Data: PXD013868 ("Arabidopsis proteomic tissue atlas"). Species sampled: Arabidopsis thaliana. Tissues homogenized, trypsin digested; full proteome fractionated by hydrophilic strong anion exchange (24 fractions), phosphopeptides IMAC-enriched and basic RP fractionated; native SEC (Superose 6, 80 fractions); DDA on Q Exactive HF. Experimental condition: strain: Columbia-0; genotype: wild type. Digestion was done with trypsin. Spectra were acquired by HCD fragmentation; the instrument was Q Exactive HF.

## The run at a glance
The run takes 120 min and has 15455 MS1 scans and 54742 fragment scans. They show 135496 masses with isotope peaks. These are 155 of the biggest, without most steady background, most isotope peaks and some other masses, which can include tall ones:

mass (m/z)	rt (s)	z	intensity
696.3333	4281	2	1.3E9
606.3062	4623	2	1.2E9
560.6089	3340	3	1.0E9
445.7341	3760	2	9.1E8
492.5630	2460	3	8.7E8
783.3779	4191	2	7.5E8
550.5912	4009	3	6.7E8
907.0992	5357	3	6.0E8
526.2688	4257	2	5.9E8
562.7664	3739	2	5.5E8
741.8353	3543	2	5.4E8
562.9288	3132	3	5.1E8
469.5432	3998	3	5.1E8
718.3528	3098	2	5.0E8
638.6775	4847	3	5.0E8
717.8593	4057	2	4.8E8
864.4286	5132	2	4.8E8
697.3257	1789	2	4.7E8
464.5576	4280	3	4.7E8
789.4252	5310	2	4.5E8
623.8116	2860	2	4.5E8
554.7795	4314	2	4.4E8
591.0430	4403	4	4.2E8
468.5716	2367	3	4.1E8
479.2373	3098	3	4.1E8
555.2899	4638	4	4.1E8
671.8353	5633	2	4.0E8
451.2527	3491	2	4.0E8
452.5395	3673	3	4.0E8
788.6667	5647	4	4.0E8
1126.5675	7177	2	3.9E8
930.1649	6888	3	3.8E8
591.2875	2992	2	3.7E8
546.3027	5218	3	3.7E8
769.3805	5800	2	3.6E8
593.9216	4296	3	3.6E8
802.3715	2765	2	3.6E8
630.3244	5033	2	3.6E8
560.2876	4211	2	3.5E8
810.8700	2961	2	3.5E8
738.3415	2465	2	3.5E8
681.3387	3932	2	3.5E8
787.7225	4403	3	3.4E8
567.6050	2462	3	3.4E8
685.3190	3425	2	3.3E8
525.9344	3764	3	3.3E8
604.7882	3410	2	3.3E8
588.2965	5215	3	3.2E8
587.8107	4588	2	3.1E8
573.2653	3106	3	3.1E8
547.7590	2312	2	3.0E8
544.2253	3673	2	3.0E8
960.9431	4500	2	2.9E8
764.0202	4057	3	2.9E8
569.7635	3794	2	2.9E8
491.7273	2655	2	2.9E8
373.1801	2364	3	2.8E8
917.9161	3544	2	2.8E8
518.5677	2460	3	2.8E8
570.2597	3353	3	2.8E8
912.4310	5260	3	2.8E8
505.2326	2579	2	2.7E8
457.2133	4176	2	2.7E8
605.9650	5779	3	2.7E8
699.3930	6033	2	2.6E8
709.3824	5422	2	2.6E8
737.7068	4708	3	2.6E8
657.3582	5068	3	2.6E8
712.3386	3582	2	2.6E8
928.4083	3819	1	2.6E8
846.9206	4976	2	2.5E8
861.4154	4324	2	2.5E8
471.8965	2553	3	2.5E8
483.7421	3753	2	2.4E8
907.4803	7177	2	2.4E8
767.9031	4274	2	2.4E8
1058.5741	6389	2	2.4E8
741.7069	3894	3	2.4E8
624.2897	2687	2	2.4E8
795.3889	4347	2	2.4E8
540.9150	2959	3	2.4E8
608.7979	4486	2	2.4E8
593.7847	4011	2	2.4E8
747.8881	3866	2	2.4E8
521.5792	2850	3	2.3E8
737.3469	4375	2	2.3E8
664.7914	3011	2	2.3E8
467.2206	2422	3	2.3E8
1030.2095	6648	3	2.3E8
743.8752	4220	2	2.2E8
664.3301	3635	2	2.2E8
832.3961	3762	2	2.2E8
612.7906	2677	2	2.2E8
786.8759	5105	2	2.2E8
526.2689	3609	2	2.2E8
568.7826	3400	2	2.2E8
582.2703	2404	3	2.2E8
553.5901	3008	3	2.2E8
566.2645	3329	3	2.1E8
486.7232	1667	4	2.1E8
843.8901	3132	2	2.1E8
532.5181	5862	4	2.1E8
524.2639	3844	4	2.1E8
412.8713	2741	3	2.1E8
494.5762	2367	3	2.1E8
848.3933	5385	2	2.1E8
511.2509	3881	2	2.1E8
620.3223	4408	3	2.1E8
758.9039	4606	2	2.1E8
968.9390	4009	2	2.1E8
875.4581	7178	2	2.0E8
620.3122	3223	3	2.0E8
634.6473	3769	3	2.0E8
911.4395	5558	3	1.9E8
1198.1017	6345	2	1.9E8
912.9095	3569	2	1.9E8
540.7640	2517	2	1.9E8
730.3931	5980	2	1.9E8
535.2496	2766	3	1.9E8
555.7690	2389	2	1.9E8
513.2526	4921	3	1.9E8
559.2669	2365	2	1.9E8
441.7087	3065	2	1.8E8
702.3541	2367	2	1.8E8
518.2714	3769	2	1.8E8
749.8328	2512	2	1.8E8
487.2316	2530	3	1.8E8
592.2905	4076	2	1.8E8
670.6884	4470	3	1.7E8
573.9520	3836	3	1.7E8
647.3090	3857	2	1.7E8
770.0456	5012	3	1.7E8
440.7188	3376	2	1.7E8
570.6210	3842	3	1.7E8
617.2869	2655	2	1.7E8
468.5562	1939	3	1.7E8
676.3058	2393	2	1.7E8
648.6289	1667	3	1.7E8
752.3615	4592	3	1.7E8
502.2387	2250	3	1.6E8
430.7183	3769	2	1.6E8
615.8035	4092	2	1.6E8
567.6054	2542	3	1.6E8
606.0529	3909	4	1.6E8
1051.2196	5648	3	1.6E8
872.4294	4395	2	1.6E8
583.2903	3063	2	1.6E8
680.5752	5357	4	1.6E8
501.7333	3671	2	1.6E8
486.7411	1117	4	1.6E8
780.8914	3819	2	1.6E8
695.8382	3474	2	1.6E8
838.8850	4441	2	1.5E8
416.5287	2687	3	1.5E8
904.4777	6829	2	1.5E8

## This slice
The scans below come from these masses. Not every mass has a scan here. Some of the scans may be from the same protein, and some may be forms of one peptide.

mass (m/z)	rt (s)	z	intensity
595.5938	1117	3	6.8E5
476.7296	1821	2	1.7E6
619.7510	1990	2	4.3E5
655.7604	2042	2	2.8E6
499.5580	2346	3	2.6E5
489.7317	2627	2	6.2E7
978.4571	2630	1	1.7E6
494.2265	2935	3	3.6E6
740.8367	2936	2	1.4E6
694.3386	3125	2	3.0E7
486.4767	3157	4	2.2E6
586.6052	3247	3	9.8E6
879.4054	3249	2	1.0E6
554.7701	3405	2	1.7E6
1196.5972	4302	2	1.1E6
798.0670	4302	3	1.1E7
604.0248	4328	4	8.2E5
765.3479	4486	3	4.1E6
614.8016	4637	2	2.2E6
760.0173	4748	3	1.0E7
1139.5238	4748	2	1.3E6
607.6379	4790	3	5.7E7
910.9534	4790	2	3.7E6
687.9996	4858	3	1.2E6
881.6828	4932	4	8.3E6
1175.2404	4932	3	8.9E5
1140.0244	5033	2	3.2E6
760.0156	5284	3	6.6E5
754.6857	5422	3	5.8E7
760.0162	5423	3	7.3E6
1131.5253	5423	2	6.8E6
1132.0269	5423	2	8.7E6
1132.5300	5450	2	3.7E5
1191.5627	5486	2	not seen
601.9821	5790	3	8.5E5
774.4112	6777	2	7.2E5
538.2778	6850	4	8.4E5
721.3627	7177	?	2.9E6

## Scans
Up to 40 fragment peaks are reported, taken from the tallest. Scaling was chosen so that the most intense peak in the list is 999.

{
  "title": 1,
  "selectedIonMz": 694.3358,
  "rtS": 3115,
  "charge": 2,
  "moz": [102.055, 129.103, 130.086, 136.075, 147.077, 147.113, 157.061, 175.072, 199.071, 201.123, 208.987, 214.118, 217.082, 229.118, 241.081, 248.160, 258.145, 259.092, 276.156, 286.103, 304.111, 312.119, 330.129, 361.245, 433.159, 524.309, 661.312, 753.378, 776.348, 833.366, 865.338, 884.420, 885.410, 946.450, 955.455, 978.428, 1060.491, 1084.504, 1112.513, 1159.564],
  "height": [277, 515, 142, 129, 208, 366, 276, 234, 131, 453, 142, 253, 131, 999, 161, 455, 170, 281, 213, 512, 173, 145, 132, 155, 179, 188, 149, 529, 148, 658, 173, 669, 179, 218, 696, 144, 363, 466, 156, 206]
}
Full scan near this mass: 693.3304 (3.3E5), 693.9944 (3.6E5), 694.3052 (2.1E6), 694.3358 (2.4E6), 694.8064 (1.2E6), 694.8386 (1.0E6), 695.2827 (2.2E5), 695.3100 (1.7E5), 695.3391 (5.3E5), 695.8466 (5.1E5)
Ion assignments:
147.113	y1 +K
661.312	y6
776.348	y7 +D
833.366	y8 +G
946.450	y9 +L
1060.491	y10 +N
1159.564	y11 +V
229.118	b2 +VE
129.103	y1-H2O
130.086	y1-NH3
201.123	a2
102.055	Imm-E
Best match: VEVNLGDGNEDVK 99%
Source protein: HTH TFE/IIEalpha-type domain-containing protein (AXX17_At1g02520, A0A178W3V3)
Another precursor seems to contribute: SSEEAMNDYITK (2+), giving b2 175.072, y2 248.160, y3 361.245, b4 433.159, y4 524.309, y6 753.378, y7 884.420, y8 955.455, y9 1084.504

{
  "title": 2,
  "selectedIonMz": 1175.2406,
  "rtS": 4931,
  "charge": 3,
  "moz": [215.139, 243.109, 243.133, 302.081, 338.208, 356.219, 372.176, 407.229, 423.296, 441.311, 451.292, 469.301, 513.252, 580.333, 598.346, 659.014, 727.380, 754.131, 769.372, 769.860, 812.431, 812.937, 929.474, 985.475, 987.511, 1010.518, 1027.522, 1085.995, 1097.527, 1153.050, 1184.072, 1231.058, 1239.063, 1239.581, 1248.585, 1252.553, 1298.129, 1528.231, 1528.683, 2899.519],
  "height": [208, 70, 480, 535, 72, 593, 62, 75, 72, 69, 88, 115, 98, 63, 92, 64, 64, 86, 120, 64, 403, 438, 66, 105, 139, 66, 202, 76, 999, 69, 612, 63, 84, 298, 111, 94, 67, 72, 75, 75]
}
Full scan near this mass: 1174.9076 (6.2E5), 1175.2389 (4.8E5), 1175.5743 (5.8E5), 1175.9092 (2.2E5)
Ion assignments:
407.229	y3 +LM(ox)K
985.475	y17²⁺
1085.995	y19²⁺ +NS
1184.072	y21²⁺ +PV
243.133	b2 +EI
356.219	b3 +L
469.301	b4 +I
598.346	b5 +E
727.380	b6 +E
1027.522	b9 +SNV
1239.581	y22-NH3²⁺
338.208	b3-H2O
451.292	b4-H2O
580.333	b5-H2O
1010.518	b9-NH3
215.139	a2
372.176	internal IEE
Best match: EILIEESNVQPVNSPVTVC(cam)GDIHGQFHDLM(ox)K isolated at M+2 70%; EILIEESNVQ(deam)PVNSPVTVC(cam)GDIHGQFHDLM(ox)K isolated at M+1 15%
Source protein: Serine/threonine-protein phosphatase (AT9943_LOCUS11533, A0A7G2EP35) (or a close relative)

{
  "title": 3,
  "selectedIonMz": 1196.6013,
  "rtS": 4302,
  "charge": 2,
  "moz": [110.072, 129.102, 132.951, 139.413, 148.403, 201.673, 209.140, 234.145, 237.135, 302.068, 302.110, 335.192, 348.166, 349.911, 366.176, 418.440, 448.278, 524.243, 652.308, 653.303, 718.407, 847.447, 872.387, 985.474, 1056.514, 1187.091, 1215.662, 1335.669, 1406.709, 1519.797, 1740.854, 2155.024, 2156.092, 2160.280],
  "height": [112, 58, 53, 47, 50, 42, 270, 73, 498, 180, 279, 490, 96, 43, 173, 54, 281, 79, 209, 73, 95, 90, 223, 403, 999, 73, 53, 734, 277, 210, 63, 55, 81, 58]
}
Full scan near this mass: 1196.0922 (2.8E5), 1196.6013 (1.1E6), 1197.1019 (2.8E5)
Ion assignments:
234.145	y2 +SK
335.192	y3 +T
448.278	y4 +I
718.407	y7 +NGV
847.447	y8 +E
1335.669	y12
1406.709	y13 +A
1519.797	y14 +L
2155.024	y20
237.135	b2 +HV
366.176	b3 +E
524.243	b5 +GT
652.308	b6 +Q
872.387	b8 +GY
985.474	b9 +L
1056.514	b10 +A
129.102	y1-H2O
348.166	b3-H2O
209.140	a2
1187.091	parent-H2O²⁺
110.072	Imm-H
Best match: HVEGTQGYLAPEYVENGVITSK isolated at M+1 99%
Source protein: Protein LYK5 (LYK5, O22808)

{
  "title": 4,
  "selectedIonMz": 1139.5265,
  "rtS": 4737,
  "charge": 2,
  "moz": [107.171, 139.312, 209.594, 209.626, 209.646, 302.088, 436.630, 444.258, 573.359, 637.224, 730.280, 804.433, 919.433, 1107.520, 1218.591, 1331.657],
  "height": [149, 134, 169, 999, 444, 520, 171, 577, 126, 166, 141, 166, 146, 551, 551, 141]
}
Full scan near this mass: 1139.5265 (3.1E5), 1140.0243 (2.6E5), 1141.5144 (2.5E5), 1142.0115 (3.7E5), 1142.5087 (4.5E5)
Ion assignments:
444.258	y4
804.433	y8
919.433	y9 +D
1218.591	y12 +GEI
1331.657	y13 +I
637.224	b5
1107.520	parent-CH4SO²⁺
Best match: DMM(ox)DKYFIGEIDSSSVPATR 60%; DM(ox)MDKYFIGEIDSSSVPATR 30%
Source protein: Cytochrome b5 isoform E (CYTB5-E, Q42342)

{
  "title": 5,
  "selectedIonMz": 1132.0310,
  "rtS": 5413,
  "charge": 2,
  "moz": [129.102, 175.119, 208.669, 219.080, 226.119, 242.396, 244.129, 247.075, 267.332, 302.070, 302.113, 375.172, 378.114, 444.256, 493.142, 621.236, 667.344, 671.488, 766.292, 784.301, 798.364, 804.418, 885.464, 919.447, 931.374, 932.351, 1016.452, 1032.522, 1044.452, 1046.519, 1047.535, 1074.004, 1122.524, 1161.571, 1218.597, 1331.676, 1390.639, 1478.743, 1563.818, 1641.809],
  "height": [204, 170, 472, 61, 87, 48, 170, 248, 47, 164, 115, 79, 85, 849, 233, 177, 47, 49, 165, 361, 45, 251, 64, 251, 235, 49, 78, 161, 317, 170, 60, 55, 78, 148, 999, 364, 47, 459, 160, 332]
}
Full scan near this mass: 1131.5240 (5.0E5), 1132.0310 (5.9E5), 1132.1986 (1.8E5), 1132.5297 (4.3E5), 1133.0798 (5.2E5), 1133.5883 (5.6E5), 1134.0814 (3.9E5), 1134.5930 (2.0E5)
Ion assignments:
175.119	y1 +R
444.256	y4 +PAT
804.418	y8
919.447	y9 +D
1032.522	y10 +I
1161.571	y11 +E
1218.597	y12 +G
1331.676	y13 +I
1478.743	y14 +F
1641.809	y15 +Y
885.464	y16²⁺ +K
1074.004	y19²⁺ +MMD
247.075	b2 +DM
378.114	b3 +M
493.142	b4 +D
621.236	b5 +K
784.301	b6 +Y
931.374	b7 +F
1044.452	b8 +I
766.292	b6-H2O
219.080	a2
1016.452	a8
1122.524	parent-H2O²⁺
244.129	internal DK
375.172	internal MDK
Best match: DMMDKYFIGEIDSSSVPATR isolated at M+1 99%
Source protein: Cytochrome b5 isoform E (CYTB5-E, Q42342)

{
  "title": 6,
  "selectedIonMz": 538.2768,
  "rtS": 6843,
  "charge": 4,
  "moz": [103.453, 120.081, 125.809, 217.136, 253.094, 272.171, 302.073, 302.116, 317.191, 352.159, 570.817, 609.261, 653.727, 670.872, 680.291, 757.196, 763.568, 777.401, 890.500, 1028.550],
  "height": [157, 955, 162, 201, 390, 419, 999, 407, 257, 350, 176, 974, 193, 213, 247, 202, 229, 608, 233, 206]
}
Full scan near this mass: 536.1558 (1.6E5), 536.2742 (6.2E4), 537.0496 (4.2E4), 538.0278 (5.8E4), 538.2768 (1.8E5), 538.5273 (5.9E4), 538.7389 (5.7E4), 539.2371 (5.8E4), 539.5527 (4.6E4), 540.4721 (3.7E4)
Ion assignments:
272.171	y2 +PR
777.401	y6
890.500	y7 +L
570.817	y9²⁺ +IH
670.872	y11²⁺ +SL
253.094	b2 +DH
352.159	b3 +V
609.261	b6 +GEA
680.291	b7 +A
120.081	Imm-F
Best match: DHVGEAAESLIHLFC(cam)VVPR isolated at M+1 99%
Source protein: Serine/threonine-protein phosphatase (AT9943_LOCUS11533, A0A7G2EP35)

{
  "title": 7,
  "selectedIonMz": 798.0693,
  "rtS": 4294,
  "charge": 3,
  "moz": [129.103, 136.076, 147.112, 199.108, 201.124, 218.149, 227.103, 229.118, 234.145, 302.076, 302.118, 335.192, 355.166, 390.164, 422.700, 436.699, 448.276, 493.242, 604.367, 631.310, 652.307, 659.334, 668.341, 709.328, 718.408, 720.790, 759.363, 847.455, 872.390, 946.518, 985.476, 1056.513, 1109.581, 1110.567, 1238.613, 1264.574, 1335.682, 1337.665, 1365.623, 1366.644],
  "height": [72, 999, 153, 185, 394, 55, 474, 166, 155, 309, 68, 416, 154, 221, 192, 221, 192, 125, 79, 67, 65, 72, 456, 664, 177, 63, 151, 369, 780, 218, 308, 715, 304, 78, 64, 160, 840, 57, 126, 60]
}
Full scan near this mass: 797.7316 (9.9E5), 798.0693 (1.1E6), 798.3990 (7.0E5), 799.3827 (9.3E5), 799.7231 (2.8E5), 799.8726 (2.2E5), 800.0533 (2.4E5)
Ion assignments:
147.112	y1 +K
234.145	y2 +S
335.192	y3 +T
448.276	y4 +I
604.367	y6 +GV
718.408	y7 +N
847.455	y8 +E
946.518	y9 +V
1109.581	y10 +Y
1238.613	y11 +E
1335.682	y12 +P
668.341	y12²⁺
652.307	b6
709.328	b7 +G
355.166	b7²⁺
872.390	b8 +Y
436.699	b8²⁺
985.476	b9 +L
493.242	b9²⁺
1056.513	b10 +A
129.103	y1-H2O
659.334	y12-H2O²⁺
199.108	internal PE-CO
201.124	internal VE-CO
227.103	internal PE
229.118	internal VE
390.164	internal PEY
136.076	Imm-Y
Best match: HVEGTQGYLAPEYVENGVITSK isolated at M+1 99%
Source protein: Protein LYK5 (LYK5, O22808)

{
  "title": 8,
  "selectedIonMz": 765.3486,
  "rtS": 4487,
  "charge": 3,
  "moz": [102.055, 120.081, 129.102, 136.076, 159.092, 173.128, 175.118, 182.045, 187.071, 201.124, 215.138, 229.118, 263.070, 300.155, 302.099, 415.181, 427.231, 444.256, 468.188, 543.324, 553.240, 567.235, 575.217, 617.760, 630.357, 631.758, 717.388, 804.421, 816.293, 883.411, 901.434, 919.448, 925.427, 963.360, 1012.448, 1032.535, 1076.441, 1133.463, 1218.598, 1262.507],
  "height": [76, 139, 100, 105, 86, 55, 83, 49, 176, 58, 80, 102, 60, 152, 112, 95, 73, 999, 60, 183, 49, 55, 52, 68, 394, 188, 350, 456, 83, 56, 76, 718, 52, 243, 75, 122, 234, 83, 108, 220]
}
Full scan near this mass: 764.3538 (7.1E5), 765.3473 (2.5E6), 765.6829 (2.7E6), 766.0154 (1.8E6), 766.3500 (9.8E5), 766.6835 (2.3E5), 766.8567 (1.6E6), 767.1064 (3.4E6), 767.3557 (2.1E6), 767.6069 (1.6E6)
Ion assignments:
175.118	y1 +R
444.256	y4 +PAT
543.324	y5 +V
630.357	y6 +S
717.388	y7 +S
804.421	y8 +S
919.448	y9 +D
1032.535	y10 +I
1218.598	y12 +GE
263.070	b2 +DM(ox)
816.293	b6
963.360	b7 +F
1076.441	b8 +I
1133.463	b9 +G
567.235	b9²⁺
1262.507	b10 +E
631.758	b10²⁺
427.231	y4-NH3
901.434	y9-H2O
1012.448	b8-CH4SO
187.071	internal GE
201.124	internal ID-CO
229.118	internal ID
300.155	internal IGE
415.181	internal GEID
102.055	Imm-E
120.081	Imm-F
136.076	Imm-Y
Best match: DM(ox)M(ox)DKYFIGEIDSSSVPATR 99%
Source protein: Cytochrome b5 isoform E (CYTB5-E, Q42342)

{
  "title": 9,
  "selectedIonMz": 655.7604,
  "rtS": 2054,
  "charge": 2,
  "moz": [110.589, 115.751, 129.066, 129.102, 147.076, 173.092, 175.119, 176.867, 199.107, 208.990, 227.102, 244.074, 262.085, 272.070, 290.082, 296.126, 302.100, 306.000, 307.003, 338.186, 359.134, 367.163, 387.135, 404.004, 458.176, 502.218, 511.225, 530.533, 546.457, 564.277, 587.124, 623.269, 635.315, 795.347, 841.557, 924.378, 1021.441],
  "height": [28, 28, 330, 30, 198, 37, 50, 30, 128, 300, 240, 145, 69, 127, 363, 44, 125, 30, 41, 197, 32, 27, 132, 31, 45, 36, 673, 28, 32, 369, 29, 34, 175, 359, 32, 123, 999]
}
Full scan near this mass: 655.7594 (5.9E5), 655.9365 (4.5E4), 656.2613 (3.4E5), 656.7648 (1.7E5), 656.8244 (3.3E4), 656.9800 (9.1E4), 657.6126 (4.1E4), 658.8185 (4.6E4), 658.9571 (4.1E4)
Ion assignments:
175.119	y1 +R
338.186	y2 +Y
564.277	y4 +PE
635.315	y5 +A
795.347	y6 +C(cam)
924.378	y7 +E
1021.441	y8 +P
511.225	y8²⁺
290.082	b2 +EC(cam)
387.135	b3 +P
502.218	y8-H2O²⁺
272.070	b2-H2O
262.085	a2
359.134	a3
199.107	internal PE-CO
227.102	internal PE
Best match: EC(cam)PEC(cam)APEYR 99%
Source protein: Vacuolar protein-sorting-associated protein 11 homolog (VPS11, Q9SJ40)

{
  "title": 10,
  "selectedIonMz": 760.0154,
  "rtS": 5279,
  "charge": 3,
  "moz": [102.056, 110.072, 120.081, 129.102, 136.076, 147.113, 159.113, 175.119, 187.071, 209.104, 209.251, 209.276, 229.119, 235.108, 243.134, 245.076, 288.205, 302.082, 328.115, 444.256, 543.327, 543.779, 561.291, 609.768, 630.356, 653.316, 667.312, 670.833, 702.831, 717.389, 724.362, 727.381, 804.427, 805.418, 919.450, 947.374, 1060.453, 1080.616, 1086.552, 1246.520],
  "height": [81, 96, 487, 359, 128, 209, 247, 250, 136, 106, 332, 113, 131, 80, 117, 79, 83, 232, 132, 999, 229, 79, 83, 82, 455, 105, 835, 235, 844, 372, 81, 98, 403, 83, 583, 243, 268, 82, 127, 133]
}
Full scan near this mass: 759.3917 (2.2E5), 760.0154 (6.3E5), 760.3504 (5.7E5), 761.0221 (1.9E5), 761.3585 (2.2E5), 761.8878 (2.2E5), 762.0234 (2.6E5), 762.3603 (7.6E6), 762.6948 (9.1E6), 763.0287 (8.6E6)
Relative to scan 8, this peptide measures about 16.00 Da lighter. The peaks in common include scan 8's y1, y4, y5, y6, y7, y8 and y9. Shifted by that mass: that scan's b7 to 947.374, b8 to 1060.453, b10 to 1246.520.
Ion assignments:
175.119	y1 +R
444.256	y4 +PAT
543.327	y5 +V
630.356	y6 +S
717.389	y7 +S
804.427	y8 +S
919.450	y9 +D
947.374	b7
1060.453	b8 +I
1246.520	b10 +GE
187.071	internal GE
229.119	internal ID
243.134	internal EI
102.056	Imm-E
120.081	Imm-F
136.076	Imm-Y
Best match: DMM(ox)DKYFIGEIDSSSVPATR 70%; DM(ox)MDKYFIGEIDSSSVPATR 30%
Source protein: Cytochrome b5 isoform E (CYTB5-E, Q42342)

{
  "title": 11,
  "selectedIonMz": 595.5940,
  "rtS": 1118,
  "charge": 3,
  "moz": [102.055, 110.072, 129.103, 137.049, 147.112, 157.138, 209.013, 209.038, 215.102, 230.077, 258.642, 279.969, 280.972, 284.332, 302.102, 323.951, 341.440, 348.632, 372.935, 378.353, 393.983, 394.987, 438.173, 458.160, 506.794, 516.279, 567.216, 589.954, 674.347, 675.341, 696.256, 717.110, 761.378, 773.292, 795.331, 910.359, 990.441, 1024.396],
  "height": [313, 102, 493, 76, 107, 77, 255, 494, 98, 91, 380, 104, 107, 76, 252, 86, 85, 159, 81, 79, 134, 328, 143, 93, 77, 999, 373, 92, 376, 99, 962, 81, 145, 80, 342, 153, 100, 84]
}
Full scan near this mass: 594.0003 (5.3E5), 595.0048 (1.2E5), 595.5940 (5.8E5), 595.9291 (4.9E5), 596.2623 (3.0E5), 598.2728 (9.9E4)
Ion assignments:
147.112	y1 +K
516.279	y5
258.642	y5²⁺
674.347	y7 +GT
761.378	y8 +S
990.441	y10 +DN
438.173	b4
567.216	b5 +E
696.256	b6 +E
348.632	b6²⁺
795.331	b7 +V
910.359	b8 +D
1024.396	b9 +N
129.103	y1-H2O
215.102	internal VD
230.077	internal DN
102.055	Imm-E
110.072	Imm-H
Best match: HGENEEVDNSGTPSQGK 99%
Source protein: Stress response protein (At1g60640, A0A5S9WQY2)

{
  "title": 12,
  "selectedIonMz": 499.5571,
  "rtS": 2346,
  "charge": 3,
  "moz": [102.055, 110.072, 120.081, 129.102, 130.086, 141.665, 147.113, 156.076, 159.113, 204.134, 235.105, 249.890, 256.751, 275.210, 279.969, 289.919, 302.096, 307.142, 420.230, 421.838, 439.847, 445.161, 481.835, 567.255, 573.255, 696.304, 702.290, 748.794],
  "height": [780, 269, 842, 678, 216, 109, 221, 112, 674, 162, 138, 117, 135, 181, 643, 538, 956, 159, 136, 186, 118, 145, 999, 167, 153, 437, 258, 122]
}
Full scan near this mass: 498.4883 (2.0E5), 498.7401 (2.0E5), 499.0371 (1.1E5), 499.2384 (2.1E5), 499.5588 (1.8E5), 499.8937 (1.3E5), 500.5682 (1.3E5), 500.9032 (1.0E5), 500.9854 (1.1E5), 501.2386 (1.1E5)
Ion assignments:
147.113	y1 +K
307.142	y2 +C(cam)
420.230	y3 +L
567.255	y4 +M(ox)
696.304	y5 +E
573.255	b5
702.290	b6 +E
129.102	y1-H2O
130.086	y1-NH3
102.055	Imm-E
Best match: KEGEEEVEM(ox)LC(cam)K 99%
Source protein: Protein LYK5 (LYK5, O22808)

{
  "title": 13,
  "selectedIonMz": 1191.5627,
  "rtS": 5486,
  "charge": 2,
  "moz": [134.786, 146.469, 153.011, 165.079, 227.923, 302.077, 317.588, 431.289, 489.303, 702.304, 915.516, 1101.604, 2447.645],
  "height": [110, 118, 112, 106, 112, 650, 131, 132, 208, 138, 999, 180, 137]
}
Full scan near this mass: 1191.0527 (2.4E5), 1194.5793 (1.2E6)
Ion assignments:
489.303	y4
915.516	y8
1101.604	y9 +W
702.304	b7
Best match: GDGETLEIM(ox)C(cam)SAWPDTIQITK isolated at M+1 60%
Source protein: Defective in cullin neddylation protein (AT9943_LOCUS1372, A0A7G2DTI4), if the peptide is right

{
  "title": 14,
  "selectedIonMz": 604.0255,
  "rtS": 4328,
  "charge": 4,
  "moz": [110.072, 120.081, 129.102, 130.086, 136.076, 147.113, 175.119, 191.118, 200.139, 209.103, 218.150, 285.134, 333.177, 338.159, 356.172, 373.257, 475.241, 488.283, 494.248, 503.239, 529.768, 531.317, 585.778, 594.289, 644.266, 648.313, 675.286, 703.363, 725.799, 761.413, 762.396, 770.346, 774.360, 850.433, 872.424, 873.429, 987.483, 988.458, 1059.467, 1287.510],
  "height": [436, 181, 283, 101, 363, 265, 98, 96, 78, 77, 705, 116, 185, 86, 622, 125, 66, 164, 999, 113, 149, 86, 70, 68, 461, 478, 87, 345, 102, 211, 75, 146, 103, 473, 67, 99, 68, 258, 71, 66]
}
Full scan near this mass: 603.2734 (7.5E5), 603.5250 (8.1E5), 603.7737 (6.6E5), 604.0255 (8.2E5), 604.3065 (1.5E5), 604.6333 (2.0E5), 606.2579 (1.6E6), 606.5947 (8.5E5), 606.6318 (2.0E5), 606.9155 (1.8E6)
Ion assignments:
175.119	y1 +R
373.257	y3 +VV
488.283	y4 +D
648.313	y5 +C(cam)
644.266	b10²⁺
725.799	b11²⁺ +Y
872.424	y7-NH3
110.072	Imm-H
136.076	Imm-Y
873.429	y7-NH3 isotope
Best match: LHTHSYC(cam)C(cam)LDYAQIC(cam)DVVR isolated at M+3 90%
Source protein: HTH TFE/IIEalpha-type domain-containing protein (AXX17_At1g02520, A0A178W3V3)

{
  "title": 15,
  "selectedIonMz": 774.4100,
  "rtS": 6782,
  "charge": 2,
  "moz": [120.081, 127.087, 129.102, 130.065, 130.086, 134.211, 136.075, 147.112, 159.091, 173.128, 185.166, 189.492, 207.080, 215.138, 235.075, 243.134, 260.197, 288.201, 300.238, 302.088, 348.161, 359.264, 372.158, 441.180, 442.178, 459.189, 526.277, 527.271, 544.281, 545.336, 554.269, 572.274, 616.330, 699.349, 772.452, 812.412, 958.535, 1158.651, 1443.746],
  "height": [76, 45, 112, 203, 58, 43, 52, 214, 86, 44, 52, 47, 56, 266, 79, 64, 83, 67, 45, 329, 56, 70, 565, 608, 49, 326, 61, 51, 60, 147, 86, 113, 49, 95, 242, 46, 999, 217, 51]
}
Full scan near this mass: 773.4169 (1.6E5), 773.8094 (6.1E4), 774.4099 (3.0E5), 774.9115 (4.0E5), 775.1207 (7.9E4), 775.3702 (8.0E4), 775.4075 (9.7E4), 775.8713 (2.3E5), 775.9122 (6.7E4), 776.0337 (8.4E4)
Ion assignments:
147.112	y1 +K
260.197	y2 +I
359.264	y3 +V
772.452	y7
958.535	y8 +W
1158.651	y10 +SI
243.134	b2 +EI
129.102	y1-H2O
130.086	y1-NH3
372.158	b3-H2O
459.189	b4-H2O
572.274	b5-H2O
215.138	a2
207.080	internal M(ox)S-CO
235.075	internal M(ox)S
348.161	internal IM(ox)S
159.091	Imm-W
Best match: EIM(ox)SIWNLADVIK 99%
Source protein: Probable fructokinase-7 (At5g51830, Q9FLH8)

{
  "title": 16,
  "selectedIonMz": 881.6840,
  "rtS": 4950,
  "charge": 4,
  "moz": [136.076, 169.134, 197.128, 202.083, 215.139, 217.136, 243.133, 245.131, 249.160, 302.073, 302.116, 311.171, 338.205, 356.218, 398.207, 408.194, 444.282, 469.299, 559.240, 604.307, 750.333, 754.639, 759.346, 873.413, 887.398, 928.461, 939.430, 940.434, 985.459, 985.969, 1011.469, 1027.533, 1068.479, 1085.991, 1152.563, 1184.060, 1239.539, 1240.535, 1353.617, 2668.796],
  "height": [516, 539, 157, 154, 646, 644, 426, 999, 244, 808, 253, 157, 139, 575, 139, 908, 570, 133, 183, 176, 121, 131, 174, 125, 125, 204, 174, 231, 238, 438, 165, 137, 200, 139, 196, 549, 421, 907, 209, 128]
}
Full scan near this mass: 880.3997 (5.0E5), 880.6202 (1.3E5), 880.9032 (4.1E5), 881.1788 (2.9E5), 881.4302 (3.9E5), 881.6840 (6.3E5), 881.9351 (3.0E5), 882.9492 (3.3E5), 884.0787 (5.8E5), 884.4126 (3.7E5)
Ion assignments:
887.398	y15²⁺
985.459	y17²⁺ +PV
1085.991	y19²⁺ +NS
1184.060	y21²⁺ +PV
243.133	b2 +EI
356.218	b3 +L
469.299	b4 +I
928.461	b8
1027.533	b9 +V
338.205	b3-H2O
215.139	a2
311.171	internal PVN
985.969	y17²⁺ isotope
Best match: EILIEESNVQPVNSPVTVC(cam)GDIHGQFHDLM(ox)K isolated at M+2 90%
Source protein: Serine/threonine-protein phosphatase (AT9943_LOCUS11533, A0A7G2EP35) (or a close relative)

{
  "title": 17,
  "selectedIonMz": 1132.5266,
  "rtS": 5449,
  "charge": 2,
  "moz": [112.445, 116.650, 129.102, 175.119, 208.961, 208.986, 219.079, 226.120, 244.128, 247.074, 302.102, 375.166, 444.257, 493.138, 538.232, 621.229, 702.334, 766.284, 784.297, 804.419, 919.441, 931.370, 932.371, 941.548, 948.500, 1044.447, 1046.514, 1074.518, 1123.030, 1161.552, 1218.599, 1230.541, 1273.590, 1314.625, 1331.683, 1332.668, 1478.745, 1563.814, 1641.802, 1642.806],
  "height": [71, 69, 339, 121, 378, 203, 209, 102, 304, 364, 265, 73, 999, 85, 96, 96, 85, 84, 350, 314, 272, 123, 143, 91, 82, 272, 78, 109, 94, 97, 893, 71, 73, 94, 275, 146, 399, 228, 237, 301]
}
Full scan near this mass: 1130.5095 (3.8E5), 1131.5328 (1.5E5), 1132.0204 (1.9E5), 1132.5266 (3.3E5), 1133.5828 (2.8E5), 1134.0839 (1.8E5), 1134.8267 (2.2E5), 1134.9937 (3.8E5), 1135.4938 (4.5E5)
Ion assignments:
175.119	y1 +R
444.257	y4 +PAT
804.419	y8
919.441	y9 +D
1161.552	y11 +EI
1218.599	y12 +G
1331.683	y13 +I
1478.745	y14 +F
1641.802	y15 +Y
247.074	b2 +DM
493.138	b4 +MD
621.229	b5 +K
784.297	b6 +Y
931.370	b7 +F
1044.447	b8 +I
1230.541	b10 +GE
766.284	b6-H2O
219.079	a2
1123.030	parent-NH3²⁺
244.128	internal DK
375.166	internal MDK
538.232	internal MDKY
932.371	b7 isotope
1642.806	y15 isotope
Best match: DMMDKYFIGEIDSSSVPATR isolated at M+2 99%
Source protein: Cytochrome b5 isoform E (CYTB5-E, Q42342)

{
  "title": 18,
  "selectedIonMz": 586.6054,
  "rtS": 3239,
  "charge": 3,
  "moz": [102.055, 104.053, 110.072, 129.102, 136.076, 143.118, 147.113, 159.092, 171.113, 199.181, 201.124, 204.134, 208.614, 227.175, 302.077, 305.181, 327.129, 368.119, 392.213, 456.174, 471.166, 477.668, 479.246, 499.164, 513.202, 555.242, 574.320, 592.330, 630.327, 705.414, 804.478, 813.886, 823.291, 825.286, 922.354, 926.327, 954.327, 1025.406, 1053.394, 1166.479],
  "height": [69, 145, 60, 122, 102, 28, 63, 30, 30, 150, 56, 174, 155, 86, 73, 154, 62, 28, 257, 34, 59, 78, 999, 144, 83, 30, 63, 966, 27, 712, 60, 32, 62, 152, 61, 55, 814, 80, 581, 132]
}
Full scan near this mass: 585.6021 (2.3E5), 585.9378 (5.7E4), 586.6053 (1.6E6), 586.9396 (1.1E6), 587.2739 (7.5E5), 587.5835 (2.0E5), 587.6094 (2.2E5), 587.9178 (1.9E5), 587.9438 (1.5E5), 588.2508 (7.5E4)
Ion assignments:
147.113	y1 +K
204.134	y2 +G
305.181	y3 +T
392.213	y4 +S
479.246	y5 +S
592.330	y6 +L
705.414	y7 +L
804.478	y8 +V
630.327	y13²⁺
813.886	y16²⁺ +DDH
499.164	b4
825.286	b8
954.327	b9 +E
477.668	b9²⁺
1053.394	b10 +V
1166.479	b11 +L
129.102	y1-H2O
574.320	y6-H2O
471.166	a4
926.327	a9
1025.406	a10
199.181	internal LL-CO
201.124	internal LS
227.175	internal LL
327.129	internal PGGD
368.119	internal DDH
456.174	internal PGGDE
555.242	internal PGGDEV
102.055	Imm-E
104.053	Imm-M
110.072	Imm-H
Best match: MDDHPGGDEVLLSSTGK 99%
Source protein: Cytochrome b5 isoform E (CYTB5-E, Q42342)

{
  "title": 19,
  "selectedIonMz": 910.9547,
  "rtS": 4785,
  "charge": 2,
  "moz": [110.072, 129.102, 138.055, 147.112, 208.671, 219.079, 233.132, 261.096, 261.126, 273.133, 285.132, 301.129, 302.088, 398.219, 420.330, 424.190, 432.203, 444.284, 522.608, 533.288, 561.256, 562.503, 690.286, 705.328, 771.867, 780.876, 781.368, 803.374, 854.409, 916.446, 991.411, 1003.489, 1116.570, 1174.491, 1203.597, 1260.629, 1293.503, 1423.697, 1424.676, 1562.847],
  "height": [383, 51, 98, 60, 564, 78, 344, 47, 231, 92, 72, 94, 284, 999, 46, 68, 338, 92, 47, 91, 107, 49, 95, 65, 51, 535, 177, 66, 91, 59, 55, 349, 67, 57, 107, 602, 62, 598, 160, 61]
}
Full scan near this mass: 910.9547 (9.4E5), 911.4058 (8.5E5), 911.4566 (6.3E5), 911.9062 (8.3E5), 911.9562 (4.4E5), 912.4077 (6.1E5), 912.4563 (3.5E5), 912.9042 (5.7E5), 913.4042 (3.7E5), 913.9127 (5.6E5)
Ion assignments:
432.203	y3 +PC(cam)R
561.256	y4 +E
690.286	y5 +E
803.374	y6 +I
916.446	y7 +L
1003.489	y8 +S
1116.570	y9 +I
1203.597	y10 +S
1260.629	y11 +G
1423.697	y12 +Y
780.876	y13²⁺ +H
854.409	y14²⁺ +F
398.219	b3 +IFH
705.328	b6 +YGS
771.867	y13-H2O²⁺
273.133	internal HY-CO
285.132	internal FH
301.129	internal HY
110.072	Imm-H
Best match: IFHYGSISLIEEPC(cam)R 99%
Source protein: Probable fructokinase-7 (At5g51830, Q9FLH8)

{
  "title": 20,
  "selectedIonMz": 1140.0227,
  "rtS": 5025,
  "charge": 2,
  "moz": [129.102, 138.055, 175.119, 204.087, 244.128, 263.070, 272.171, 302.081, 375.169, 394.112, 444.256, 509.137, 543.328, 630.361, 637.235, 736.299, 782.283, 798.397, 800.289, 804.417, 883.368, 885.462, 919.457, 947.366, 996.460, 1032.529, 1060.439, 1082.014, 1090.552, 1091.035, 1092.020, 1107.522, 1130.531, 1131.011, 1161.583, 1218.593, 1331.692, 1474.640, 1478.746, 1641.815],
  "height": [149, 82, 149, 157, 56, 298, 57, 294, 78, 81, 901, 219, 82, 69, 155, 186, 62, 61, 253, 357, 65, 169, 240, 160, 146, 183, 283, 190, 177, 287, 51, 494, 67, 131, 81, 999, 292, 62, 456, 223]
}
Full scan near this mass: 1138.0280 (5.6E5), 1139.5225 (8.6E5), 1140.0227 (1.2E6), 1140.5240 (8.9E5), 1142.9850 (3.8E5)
Ion assignments:
175.119	y1 +R
444.256	y4 +PAT
543.328	y5 +V
630.361	y6 +S
804.417	y8 +SS
919.457	y9 +D
1032.529	y10 +I
1161.583	y11 +E
1218.593	y12 +G
1331.692	y13 +I
1478.746	y14 +F
1641.815	y15 +Y
885.462	y16²⁺ +K
1082.014	y19²⁺ +M(ox)MD
263.070	b2 +DM(ox)
394.112	b3 +M
509.137	b4 +D
637.235	b5 +K
800.289	b6 +Y
947.366	b7 +F
1060.439	b8 +I
1474.640	b12
736.299	b6-CH4SO
782.283	b6-H2O
883.368	b7-CH4SO
1107.522	parent-CH4SO²⁺
1130.531	parent-H2O²⁺
1131.011	parent-NH3²⁺
244.128	internal DK
375.169	internal MDK
Best match: DM(ox)MDKYFIGEIDSSSVPATR isolated at M+1 90%; DMM(ox)DKYFIGEIDSSSVPATR isolated at M+1 5%
Source protein: Cytochrome b5 isoform E (CYTB5-E, Q42342)

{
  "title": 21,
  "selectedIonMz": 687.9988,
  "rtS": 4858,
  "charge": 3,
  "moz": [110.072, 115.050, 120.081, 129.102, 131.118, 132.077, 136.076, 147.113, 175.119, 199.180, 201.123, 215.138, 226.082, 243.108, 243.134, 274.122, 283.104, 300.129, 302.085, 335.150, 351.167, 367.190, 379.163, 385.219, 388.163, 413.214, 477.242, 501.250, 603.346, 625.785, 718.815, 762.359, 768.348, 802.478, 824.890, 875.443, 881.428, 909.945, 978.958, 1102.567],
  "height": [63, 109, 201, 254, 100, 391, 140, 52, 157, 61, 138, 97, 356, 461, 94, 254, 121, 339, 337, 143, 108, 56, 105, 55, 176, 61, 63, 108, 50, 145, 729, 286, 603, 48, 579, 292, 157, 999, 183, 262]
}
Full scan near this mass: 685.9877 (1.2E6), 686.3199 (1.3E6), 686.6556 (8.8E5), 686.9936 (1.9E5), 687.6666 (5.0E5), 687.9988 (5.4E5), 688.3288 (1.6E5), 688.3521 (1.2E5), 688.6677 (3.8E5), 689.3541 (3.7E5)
Ion assignments:
175.119	y1 +R
335.150	y2 +C(cam)
367.190	y5²⁺ +RLE
625.785	y9²⁺
718.815	y11²⁺ +GE
768.348	y12²⁺ +V
824.890	y13²⁺ +L
881.428	y14²⁺ +L
909.945	y15²⁺ +G
243.108	b2 +NQ
300.129	b3 +G
413.214	b4 +L
226.082	b2-NH3
283.104	b3-NH3
385.219	a4
215.138	internal LE-CO
243.134	internal LE
Best match: NQGLLVGESWEDRLEC(cam)R isolated at M+1 99%
Source protein: E3 ubiquitin-protein ligase ORTHRUS 2 (ORTH2, Q8VYZ0)

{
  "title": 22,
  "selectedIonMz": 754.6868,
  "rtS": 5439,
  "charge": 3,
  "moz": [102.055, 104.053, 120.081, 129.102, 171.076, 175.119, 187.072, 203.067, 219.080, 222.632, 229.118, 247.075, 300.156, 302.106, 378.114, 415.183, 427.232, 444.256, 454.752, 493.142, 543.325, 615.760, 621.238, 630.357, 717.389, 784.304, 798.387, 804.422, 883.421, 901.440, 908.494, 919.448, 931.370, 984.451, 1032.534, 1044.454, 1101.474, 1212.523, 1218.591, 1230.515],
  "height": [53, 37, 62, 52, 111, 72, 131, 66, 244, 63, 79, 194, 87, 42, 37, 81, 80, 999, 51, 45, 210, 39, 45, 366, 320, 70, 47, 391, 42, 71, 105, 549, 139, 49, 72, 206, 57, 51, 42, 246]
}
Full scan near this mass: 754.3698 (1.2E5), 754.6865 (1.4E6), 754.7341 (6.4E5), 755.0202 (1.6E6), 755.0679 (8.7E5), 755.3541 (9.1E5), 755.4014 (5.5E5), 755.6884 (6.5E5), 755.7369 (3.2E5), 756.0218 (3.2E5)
Compared with scan 8, the neutral mass is about 31.99 Da lighter. Recurring here: that scan's y4, y5, y6, y7, y8, y9, y10 and y12. Moved by the same mass: scan 8's b6 to 784.304, b7 to 931.370, b8 to 1044.454, b9 to 1101.474, b10 to 1230.515.
Ion assignments:
175.119	y1 +R
444.256	y4 +PAT
222.632	y4²⁺
543.325	y5 +V
630.357	y6 +S
717.389	y7 +S
804.422	y8 +S
919.448	y9 +D
1032.534	y10 +I
1218.591	y12 +GE
247.075	b2 +DM
378.114	b3 +M
493.142	b4 +D
621.238	b5 +K
784.304	b6 +Y
931.370	b7 +F
1044.454	b8 +I
1101.474	b9 +G
1230.515	b10 +E
615.760	b10²⁺
427.232	y4-NH3
901.440	y9-H2O
219.080	a2
187.072	internal GE
203.067	internal DS
229.118	internal ID
300.156	internal IGE
415.183	internal GEID
102.055	Imm-E
104.053	Imm-M
120.081	Imm-F
Best match: DMMDKYFIGEIDSSSVPATR 99%
Source protein: Cytochrome b5 isoform E (CYTB5-E, Q42342)

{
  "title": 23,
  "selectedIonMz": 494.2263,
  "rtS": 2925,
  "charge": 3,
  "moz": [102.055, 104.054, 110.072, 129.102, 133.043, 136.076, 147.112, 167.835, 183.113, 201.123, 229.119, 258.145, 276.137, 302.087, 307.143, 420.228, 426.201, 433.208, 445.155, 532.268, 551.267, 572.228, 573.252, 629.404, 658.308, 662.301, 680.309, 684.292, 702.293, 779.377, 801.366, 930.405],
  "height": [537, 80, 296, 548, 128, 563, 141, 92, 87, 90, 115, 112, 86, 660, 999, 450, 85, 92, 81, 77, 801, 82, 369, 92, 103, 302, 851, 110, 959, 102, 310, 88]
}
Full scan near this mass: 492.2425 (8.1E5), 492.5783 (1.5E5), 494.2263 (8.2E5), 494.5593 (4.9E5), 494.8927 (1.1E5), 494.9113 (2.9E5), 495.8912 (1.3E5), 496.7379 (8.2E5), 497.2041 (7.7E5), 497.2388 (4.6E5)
Against scan 12, this peptide measures about 15.99 Da lighter. Shared peaks include that scan's b5, b6, y1, y2 and y3. Shifted by that mass: that scan's y4 to 551.267, y5 to 680.309.
Ion assignments:
147.112	y1 +K
307.143	y2 +C(cam)
420.228	y3 +L
551.267	y4 +M
276.137	y4²⁺
680.309	y5 +E
779.377	y6 +V
258.145	b2 +KE
573.252	b5 +GEE
702.293	b6 +E
801.366	b7 +V
930.405	b8 +E
129.102	y1-H2O
662.301	y5-H2O
426.201	b4-H2O
201.123	internal EV-CO
229.119	internal EV
445.155	internal EGEE
102.055	Imm-E
104.054	Imm-M
133.043	Imm-C(cam)
Best match: KEGEEEVEMLC(cam)K 99%
Source protein: Protein LYK5 (LYK5, O22808)

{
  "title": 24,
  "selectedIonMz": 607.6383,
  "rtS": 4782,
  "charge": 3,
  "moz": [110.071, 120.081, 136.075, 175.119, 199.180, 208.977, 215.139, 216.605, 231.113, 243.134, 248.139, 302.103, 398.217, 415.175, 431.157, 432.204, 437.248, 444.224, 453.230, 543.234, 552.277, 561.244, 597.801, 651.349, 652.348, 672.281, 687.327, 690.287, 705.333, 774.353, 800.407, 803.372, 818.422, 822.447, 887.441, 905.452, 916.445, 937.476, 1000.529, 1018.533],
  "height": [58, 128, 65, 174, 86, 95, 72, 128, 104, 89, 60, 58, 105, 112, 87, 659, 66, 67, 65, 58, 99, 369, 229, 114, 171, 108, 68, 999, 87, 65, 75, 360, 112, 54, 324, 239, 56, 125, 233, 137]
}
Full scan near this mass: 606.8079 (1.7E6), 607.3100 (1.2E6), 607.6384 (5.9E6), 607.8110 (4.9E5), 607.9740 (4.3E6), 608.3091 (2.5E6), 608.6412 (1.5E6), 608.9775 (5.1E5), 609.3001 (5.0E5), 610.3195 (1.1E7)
Same neutral mass as scan 19, in a different charge state and at about the same time. Recurring here: scan 19's b3, b6, y3, y4, y5, y6 and y7.
Ion assignments:
175.119	y1 +R
432.204	y3 +PC(cam)
216.605	y3²⁺
561.244	y4 +E
690.287	y5 +E
803.372	y6 +I
916.445	y7 +L
398.217	b3 +IFH
705.333	b6 +YGS
818.422	b7 +I
905.452	b8 +S
453.230	b8²⁺
1018.533	b9 +L
415.175	y3-NH3
543.234	y4-H2O
672.281	y5-H2O
687.327	b6-H2O
800.407	b7-H2O
887.441	b8-H2O
444.224	b8-H2O²⁺
1000.529	b9-H2O
215.139	internal IE-CO
243.134	internal IE
110.071	Imm-H
120.081	Imm-F
136.075	Imm-Y
Best match: IFHYGSISLIEEPC(cam)R 99%
Source protein: Probable fructokinase-7 (At5g51830, Q9FLH8)

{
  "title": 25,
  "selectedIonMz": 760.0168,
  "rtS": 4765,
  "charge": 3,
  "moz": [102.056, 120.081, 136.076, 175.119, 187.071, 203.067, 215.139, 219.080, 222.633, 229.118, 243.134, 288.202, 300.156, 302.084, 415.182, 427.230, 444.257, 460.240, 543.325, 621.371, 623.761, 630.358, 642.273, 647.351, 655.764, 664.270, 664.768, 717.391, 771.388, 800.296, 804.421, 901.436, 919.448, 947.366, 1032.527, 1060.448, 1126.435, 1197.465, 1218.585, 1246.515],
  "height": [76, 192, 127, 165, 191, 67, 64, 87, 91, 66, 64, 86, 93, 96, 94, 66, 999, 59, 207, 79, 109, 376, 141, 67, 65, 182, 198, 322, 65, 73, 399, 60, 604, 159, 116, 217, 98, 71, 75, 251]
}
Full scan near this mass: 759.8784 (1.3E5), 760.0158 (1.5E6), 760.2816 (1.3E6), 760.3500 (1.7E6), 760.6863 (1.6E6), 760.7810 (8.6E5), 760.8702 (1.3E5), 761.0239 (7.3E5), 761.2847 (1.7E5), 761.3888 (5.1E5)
Against scan 8, the neutral mass is about 16.00 Da lighter. Shared peaks include that scan's y1, y4, y5, y6, y7, y8, y9 and y10. Shifted by that mass, divided by the ion's charge: that scan's b6 to 800.296, b7 to 947.366, b8 to 1060.448, b10 to 1246.515, b10²⁺ to 623.761.
Ion assignments:
175.119	y1 +R
444.257	y4 +PAT
222.633	y4²⁺
543.325	y5 +V
630.358	y6 +S
717.391	y7 +S
804.421	y8 +S
919.448	y9 +D
1032.527	y10 +I
800.296	b6
947.366	b7 +F
1060.448	b8 +I
1246.515	b10 +GE
623.761	b10²⁺
427.230	y4-NH3
901.436	y9-H2O
219.080	a2
187.071	internal GE
203.067	internal DS
215.139	internal EI-CO
229.118	internal ID
243.134	internal EI
300.156	internal IGE
415.182	internal GEID
102.056	Imm-E
120.081	Imm-F
136.076	Imm-Y
Best match: DMM(ox)DKYFIGEIDSSSVPATR 60%; DM(ox)MDKYFIGEIDSSSVPATR 35%
Source protein: Cytochrome b5 isoform E (CYTB5-E, Q42342)

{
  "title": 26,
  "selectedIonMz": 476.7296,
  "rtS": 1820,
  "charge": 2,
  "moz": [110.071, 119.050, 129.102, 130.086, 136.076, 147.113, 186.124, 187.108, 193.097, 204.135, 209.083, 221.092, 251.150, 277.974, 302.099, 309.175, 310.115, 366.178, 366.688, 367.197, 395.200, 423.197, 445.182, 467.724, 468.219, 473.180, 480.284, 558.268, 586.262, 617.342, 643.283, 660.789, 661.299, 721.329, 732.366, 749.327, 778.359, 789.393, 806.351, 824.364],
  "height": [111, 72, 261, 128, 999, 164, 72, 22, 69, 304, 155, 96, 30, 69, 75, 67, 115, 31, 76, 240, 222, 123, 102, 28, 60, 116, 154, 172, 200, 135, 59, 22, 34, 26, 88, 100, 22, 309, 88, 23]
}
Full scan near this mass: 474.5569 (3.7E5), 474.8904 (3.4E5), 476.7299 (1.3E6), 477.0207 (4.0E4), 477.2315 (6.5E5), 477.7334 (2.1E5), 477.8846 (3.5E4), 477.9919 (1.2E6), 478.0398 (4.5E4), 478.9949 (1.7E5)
Ion assignments:
147.113	y1 +K
204.135	y2 +G
367.197	y3 +Y
480.284	y4 +L
617.342	y5 +H
309.175	y5²⁺
732.366	y6 +D
366.688	y6²⁺
789.393	y7 +G
395.200	y7²⁺
221.092	b2 +YG
473.180	b4 +DH
586.262	b5 +L
749.327	b6 +Y
806.351	b7 +G
129.102	y1-H2O
130.086	y1-NH3
186.124	y2-H2O
187.108	y2-NH3
193.097	a2
445.182	a4
558.268	a5
721.329	a6
467.724	parent-H2O²⁺
468.219	parent-NH3²⁺
251.150	internal HL
310.115	internal GDH
366.178	internal DHL
423.197	internal GDHL
110.071	Imm-H
136.076	Imm-Y
Best match: YGDHLYGK 99%
Source protein: Vacuolar protein-sorting-associated protein 11 homolog (VPS11, Q9SJ40)

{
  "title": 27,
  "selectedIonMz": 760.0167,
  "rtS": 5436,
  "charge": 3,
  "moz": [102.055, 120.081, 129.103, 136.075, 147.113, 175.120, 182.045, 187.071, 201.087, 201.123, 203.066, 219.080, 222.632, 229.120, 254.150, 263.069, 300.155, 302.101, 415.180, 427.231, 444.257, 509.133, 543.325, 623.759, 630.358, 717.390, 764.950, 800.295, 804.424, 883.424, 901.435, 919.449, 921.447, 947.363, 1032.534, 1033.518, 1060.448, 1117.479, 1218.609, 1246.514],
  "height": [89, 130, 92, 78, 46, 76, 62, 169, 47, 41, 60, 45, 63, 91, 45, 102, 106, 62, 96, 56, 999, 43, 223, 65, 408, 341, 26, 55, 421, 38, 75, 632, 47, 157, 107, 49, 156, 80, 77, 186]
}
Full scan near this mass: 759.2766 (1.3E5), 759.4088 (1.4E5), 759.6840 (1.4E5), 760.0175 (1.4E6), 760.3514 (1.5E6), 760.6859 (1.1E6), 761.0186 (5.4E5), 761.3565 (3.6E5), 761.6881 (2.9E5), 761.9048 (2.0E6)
Relative to scan 8, the neutral mass is about 16.00 Da lighter. The peaks in common include scan 8's y1, y4, y5, y6, y7, y8, y9 and y10. Shifted by that mass: that scan's b6 to 800.295, b7 to 947.363, b8 to 1060.448, b9 to 1117.479, b10 to 1246.514.
Ion assignments:
175.120	y1 +R
444.257	y4 +PAT
222.632	y4²⁺
543.325	y5 +V
630.358	y6 +S
717.390	y7 +S
804.424	y8 +S
919.449	y9 +D
1032.534	y10 +I
263.069	b2 +DM(ox)
509.133	b4 +MD
800.295	b6 +KY
947.363	b7 +F
1060.448	b8 +I
1117.479	b9 +G
1246.514	b10 +E
623.759	b10²⁺
427.231	y4-NH3
901.435	y9-H2O
187.071	internal GE
201.123	internal ID-CO
203.066	internal DS
229.120	internal ID
300.155	internal IGE
415.180	internal GEID
102.055	Imm-E
120.081	Imm-F
136.075	Imm-Y
Best match: DM(ox)MDKYFIGEIDSSSVPATR 90%; DMM(ox)DKYFIGEIDSSSVPATR 10%
Source protein: Cytochrome b5 isoform E (CYTB5-E, Q42342)

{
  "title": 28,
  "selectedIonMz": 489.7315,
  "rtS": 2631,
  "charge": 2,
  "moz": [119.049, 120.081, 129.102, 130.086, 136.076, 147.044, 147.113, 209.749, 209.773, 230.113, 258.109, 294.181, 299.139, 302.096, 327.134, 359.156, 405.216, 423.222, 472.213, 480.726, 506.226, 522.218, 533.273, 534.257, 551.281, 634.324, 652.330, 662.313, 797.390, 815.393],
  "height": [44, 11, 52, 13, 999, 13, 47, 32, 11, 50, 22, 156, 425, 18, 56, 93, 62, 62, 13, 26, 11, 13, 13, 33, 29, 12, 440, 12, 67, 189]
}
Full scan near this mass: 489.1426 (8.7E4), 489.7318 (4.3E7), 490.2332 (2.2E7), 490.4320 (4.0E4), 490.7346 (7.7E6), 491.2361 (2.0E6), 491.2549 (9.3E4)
Ion assignments:
147.113	y1 +K
294.181	y2 +F
423.222	y3 +E
551.281	y4 +Q
652.330	y5 +T
815.393	y6 +Y
327.134	b2 +YY
129.102	y1-H2O
130.086	y1-NH3
405.216	y3-H2O
533.273	y4-H2O
534.257	y4-NH3
634.324	y5-H2O
797.390	y6-H2O
299.139	a2
480.726	parent-H2O²⁺
230.113	internal TQ
258.109	internal QE
359.156	internal TQE
506.226	internal TQEF
522.218	internal YTQE
120.081	Imm-F
136.076	Imm-Y
Best match: YYTQEFK 99%
Source protein: Probable fructokinase-7 (At5g51830, Q9FLH8)

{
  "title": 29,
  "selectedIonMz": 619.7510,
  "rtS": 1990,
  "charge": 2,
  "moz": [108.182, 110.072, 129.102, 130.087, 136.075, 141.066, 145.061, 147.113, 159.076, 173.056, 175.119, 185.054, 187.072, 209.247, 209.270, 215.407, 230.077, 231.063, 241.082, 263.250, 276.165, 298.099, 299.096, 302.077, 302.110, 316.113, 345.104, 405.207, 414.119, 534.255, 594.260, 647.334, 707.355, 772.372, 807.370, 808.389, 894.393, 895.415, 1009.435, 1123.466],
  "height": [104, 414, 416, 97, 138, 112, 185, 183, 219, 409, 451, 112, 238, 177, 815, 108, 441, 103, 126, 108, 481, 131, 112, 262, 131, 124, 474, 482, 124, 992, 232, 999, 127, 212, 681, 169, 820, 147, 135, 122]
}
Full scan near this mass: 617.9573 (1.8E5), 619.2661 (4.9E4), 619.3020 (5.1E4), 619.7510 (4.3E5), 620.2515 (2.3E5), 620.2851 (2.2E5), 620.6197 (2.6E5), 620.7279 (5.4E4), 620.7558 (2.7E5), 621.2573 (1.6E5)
Ion assignments: no assignments
Best match: no reliable match

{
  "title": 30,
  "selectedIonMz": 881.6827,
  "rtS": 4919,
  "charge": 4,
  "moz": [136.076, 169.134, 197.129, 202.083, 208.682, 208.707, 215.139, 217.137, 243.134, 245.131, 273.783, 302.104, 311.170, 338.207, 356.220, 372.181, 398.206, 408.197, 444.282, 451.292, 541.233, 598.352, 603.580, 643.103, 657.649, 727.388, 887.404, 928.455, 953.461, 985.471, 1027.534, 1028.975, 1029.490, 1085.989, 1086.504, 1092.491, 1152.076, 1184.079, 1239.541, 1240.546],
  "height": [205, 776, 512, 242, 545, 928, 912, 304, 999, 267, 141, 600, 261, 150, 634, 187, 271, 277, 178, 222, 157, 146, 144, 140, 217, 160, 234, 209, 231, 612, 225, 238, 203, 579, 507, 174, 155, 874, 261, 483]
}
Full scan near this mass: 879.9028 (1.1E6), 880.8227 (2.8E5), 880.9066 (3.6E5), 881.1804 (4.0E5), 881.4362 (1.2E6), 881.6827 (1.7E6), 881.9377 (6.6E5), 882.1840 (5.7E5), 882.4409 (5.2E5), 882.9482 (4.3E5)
Ion assignments:
887.404	y15²⁺
985.471	y17²⁺ +PV
1028.975	y18²⁺ +S
1085.989	y19²⁺ +N
1184.079	y21²⁺ +PV
243.134	b2 +EI
356.220	b3 +L
598.352	b5 +IE
727.388	b6 +E
928.455	b8 +SN
1027.534	b9 +V
338.207	b3-H2O
451.292	b4-H2O
215.139	a2
169.134	internal PV-CO
197.129	internal PV
202.083	internal SN
311.170	internal PVN
398.206	internal PVNS
Best match: EILIEESNVQPVNSPVTVC(cam)GDIHGQFHDLM(ox)K isolated at M+2 85%
Source protein: Serine/threonine-protein phosphatase (AT9943_LOCUS11533, A0A7G2EP35) (or a close relative)

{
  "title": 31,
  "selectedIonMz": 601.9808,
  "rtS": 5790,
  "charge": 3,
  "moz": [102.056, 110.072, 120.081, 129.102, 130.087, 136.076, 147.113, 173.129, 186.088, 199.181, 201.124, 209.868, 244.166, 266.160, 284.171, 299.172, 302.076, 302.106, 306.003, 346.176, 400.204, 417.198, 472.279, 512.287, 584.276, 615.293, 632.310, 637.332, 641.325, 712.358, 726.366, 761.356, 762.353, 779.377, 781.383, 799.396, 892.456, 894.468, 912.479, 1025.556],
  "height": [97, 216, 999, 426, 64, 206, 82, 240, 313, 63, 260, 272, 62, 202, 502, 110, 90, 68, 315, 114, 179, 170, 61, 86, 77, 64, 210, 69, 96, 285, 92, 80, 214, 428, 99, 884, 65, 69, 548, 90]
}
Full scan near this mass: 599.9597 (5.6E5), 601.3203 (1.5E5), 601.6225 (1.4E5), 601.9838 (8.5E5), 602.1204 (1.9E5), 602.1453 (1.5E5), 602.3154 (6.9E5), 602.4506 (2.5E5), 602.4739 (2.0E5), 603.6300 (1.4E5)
Ion assignments:
147.113	y1 +K
284.171	y2 +H
512.287	y4 +LD
641.325	y5 +E
712.358	y6 +A
799.396	y7 +S
400.204	y7²⁺
912.479	y8 +L
1025.556	y9 +L
201.124	b2 +LS
632.310	b6
779.377	b7 +F
892.456	b8 +L
129.102	y1-H2O
130.087	y1-NH3
266.160	y2-H2O
781.383	y7-H2O
894.468	y8-H2O
615.293	b6-NH3
761.356	b7-H2O
762.353	b7-NH3
173.129	a2
102.056	Imm-E
110.072	Imm-H
120.081	Imm-F
Best match: LSM(ox)GLNFLLSAELDHK 99%
Source protein: Serine/threonine-protein phosphatase (AT9943_LOCUS11533, A0A7G2EP35)

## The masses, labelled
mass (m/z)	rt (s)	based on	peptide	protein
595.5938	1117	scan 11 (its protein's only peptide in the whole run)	HGENEEVDNSGTPSQGK	Stress response protein (A0A5S9WQY2) (rests on one peptide)
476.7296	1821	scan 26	YGDHLYGK	VPS11
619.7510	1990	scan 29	no label	-
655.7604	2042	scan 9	EC(cam)PEC(cam)APEYR	VPS11
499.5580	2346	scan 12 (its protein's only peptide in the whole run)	KEGEEEVEM(ox)LC(cam)K	LYK5 (rests on one peptide)
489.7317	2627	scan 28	YYTQEFK	At5g51830
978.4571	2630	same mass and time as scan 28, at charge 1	YYTQEFK	At5g51830
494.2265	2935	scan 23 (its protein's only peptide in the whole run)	KEGEEEVEMLC(cam)K	LYK5 (rests on one peptide)
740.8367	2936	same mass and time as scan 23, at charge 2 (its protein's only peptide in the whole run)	KEGEEEVEMLC(cam)K	LYK5 (rests on one peptide)
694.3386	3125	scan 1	VEVNLGDGNEDVK	HTH TFE/IIEalpha-type domain-containing protein (A0A178W3V3)
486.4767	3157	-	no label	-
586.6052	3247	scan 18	MDDHPGGDEVLLSSTGK	CYTB5-E
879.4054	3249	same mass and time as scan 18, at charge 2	MDDHPGGDEVLLSSTGK	CYTB5-E
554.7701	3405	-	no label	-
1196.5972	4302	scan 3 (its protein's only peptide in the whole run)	HVEGTQGYLAPEYVENGVITSK isolated at M+1	LYK5 (rests on one peptide)
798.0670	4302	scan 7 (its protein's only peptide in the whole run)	HVEGTQGYLAPEYVENGVITSK isolated at M+1	LYK5 (rests on one peptide)
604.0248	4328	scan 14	LHTHSYC(cam)C(cam)LDYAQIC(cam)DVVR isolated at M+3	HTH TFE/IIEalpha-type domain-containing protein (A0A178W3V3)
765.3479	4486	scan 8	DM(ox)M(ox)DKYFIGEIDSSSVPATR	CYTB5-E
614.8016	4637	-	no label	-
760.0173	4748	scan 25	DMM(ox)DKYFIGEIDSSSVPATR (site uncertain)	CYTB5-E
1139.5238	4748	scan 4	DMM(ox)DKYFIGEIDSSSVPATR (site uncertain)	CYTB5-E
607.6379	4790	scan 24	IFHYGSISLIEEPC(cam)R	At5g51830
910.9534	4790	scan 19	IFHYGSISLIEEPC(cam)R	At5g51830
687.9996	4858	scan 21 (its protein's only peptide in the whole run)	NQGLLVGESWEDRLEC(cam)R isolated at M+1	ORTH2 (rests on one peptide)
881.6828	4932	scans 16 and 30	EILIEESNVQPVNSPVTVC(cam)GDIHGQFHDLM(ox)K isolated at M+2	Serine/threonine-protein phosphatase (A0A7G2EP35) (or a close relative)
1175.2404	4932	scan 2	EILIEESNVQPVNSPVTVC(cam)GDIHGQFHDLM(ox)K isolated at M+2 (uncertain)	Serine/threonine-protein phosphatase (A0A7G2EP35) (or a close relative)
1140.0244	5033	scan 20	DM(ox)MDKYFIGEIDSSSVPATR isolated at M+1 (site uncertain)	CYTB5-E
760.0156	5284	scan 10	DMM(ox)DKYFIGEIDSSSVPATR (site uncertain)	CYTB5-E
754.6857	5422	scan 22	DMMDKYFIGEIDSSSVPATR	CYTB5-E
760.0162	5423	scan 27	DM(ox)MDKYFIGEIDSSSVPATR (site uncertain)	CYTB5-E
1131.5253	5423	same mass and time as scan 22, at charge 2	DMMDKYFIGEIDSSSVPATR	CYTB5-E
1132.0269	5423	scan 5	DMMDKYFIGEIDSSSVPATR isolated at M+1	CYTB5-E
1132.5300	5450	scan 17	DMMDKYFIGEIDSSSVPATR isolated at M+2	CYTB5-E
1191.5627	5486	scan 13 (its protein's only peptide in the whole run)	GDGETLEIM(ox)C(cam)SAWPDTIQITK isolated at M+1 (uncertain)	Defective in cullin neddylation protein (A0A7G2DTI4), if the peptide is right (rests on one peptide)
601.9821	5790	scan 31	LSM(ox)GLNFLLSAELDHK	Serine/threonine-protein phosphatase (A0A7G2EP35)
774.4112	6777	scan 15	EIM(ox)SIWNLADVIK	At5g51830
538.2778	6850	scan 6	DHVGEAAESLIHLFC(cam)VVPR isolated at M+1	Serine/threonine-protein phosphatase (A0A7G2EP35)
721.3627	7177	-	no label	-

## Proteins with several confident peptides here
- Scans 1 and 14: 2 peptides of HTH TFE/IIEalpha-type domain-containing protein (AXX17_At1g02520, A0A178W3V3). These scans cover residues 188-206 and 364-376 of its 542 residues.
- Scans 2, 6, 16, 30 and 31: 3 peptides of Serine/threonine-protein phosphatase (AT9943_LOCUS11533, A0A7G2EP35). These scans cover residues 12-42, 504-522 and 1122-1137 of its 1150 residues. 1 of the peptides could also come from a close relative.
- Scans 3, 7, 12 and 23: 2 peptides of Protein LYK5 (LYK5, O22808). These scans cover residues 522-543 and 569-580 of its 664 residues.
- Scans 4, 5, 8, 10, 17, 18, 20, 22, 25 and 27: 2 peptides of Cytochrome b5 isoform E (CYTB5-E, Q42342). These scans cover residues 37-53 and 70-89 of its 134 residues.
- Scans 9 and 26: 2 peptides of Vacuolar protein-sorting-associated protein 11 homolog (VPS11, Q9SJ40). These scans cover residues 368-375 and 873-882 of its 932 residues.
- Scans 15, 19, 24 and 28: 3 peptides of Probable fructokinase-7 (At5g51830, Q9FLH8). These scans cover residues 150-164, 201-213 and 257-263 of its 343 residues.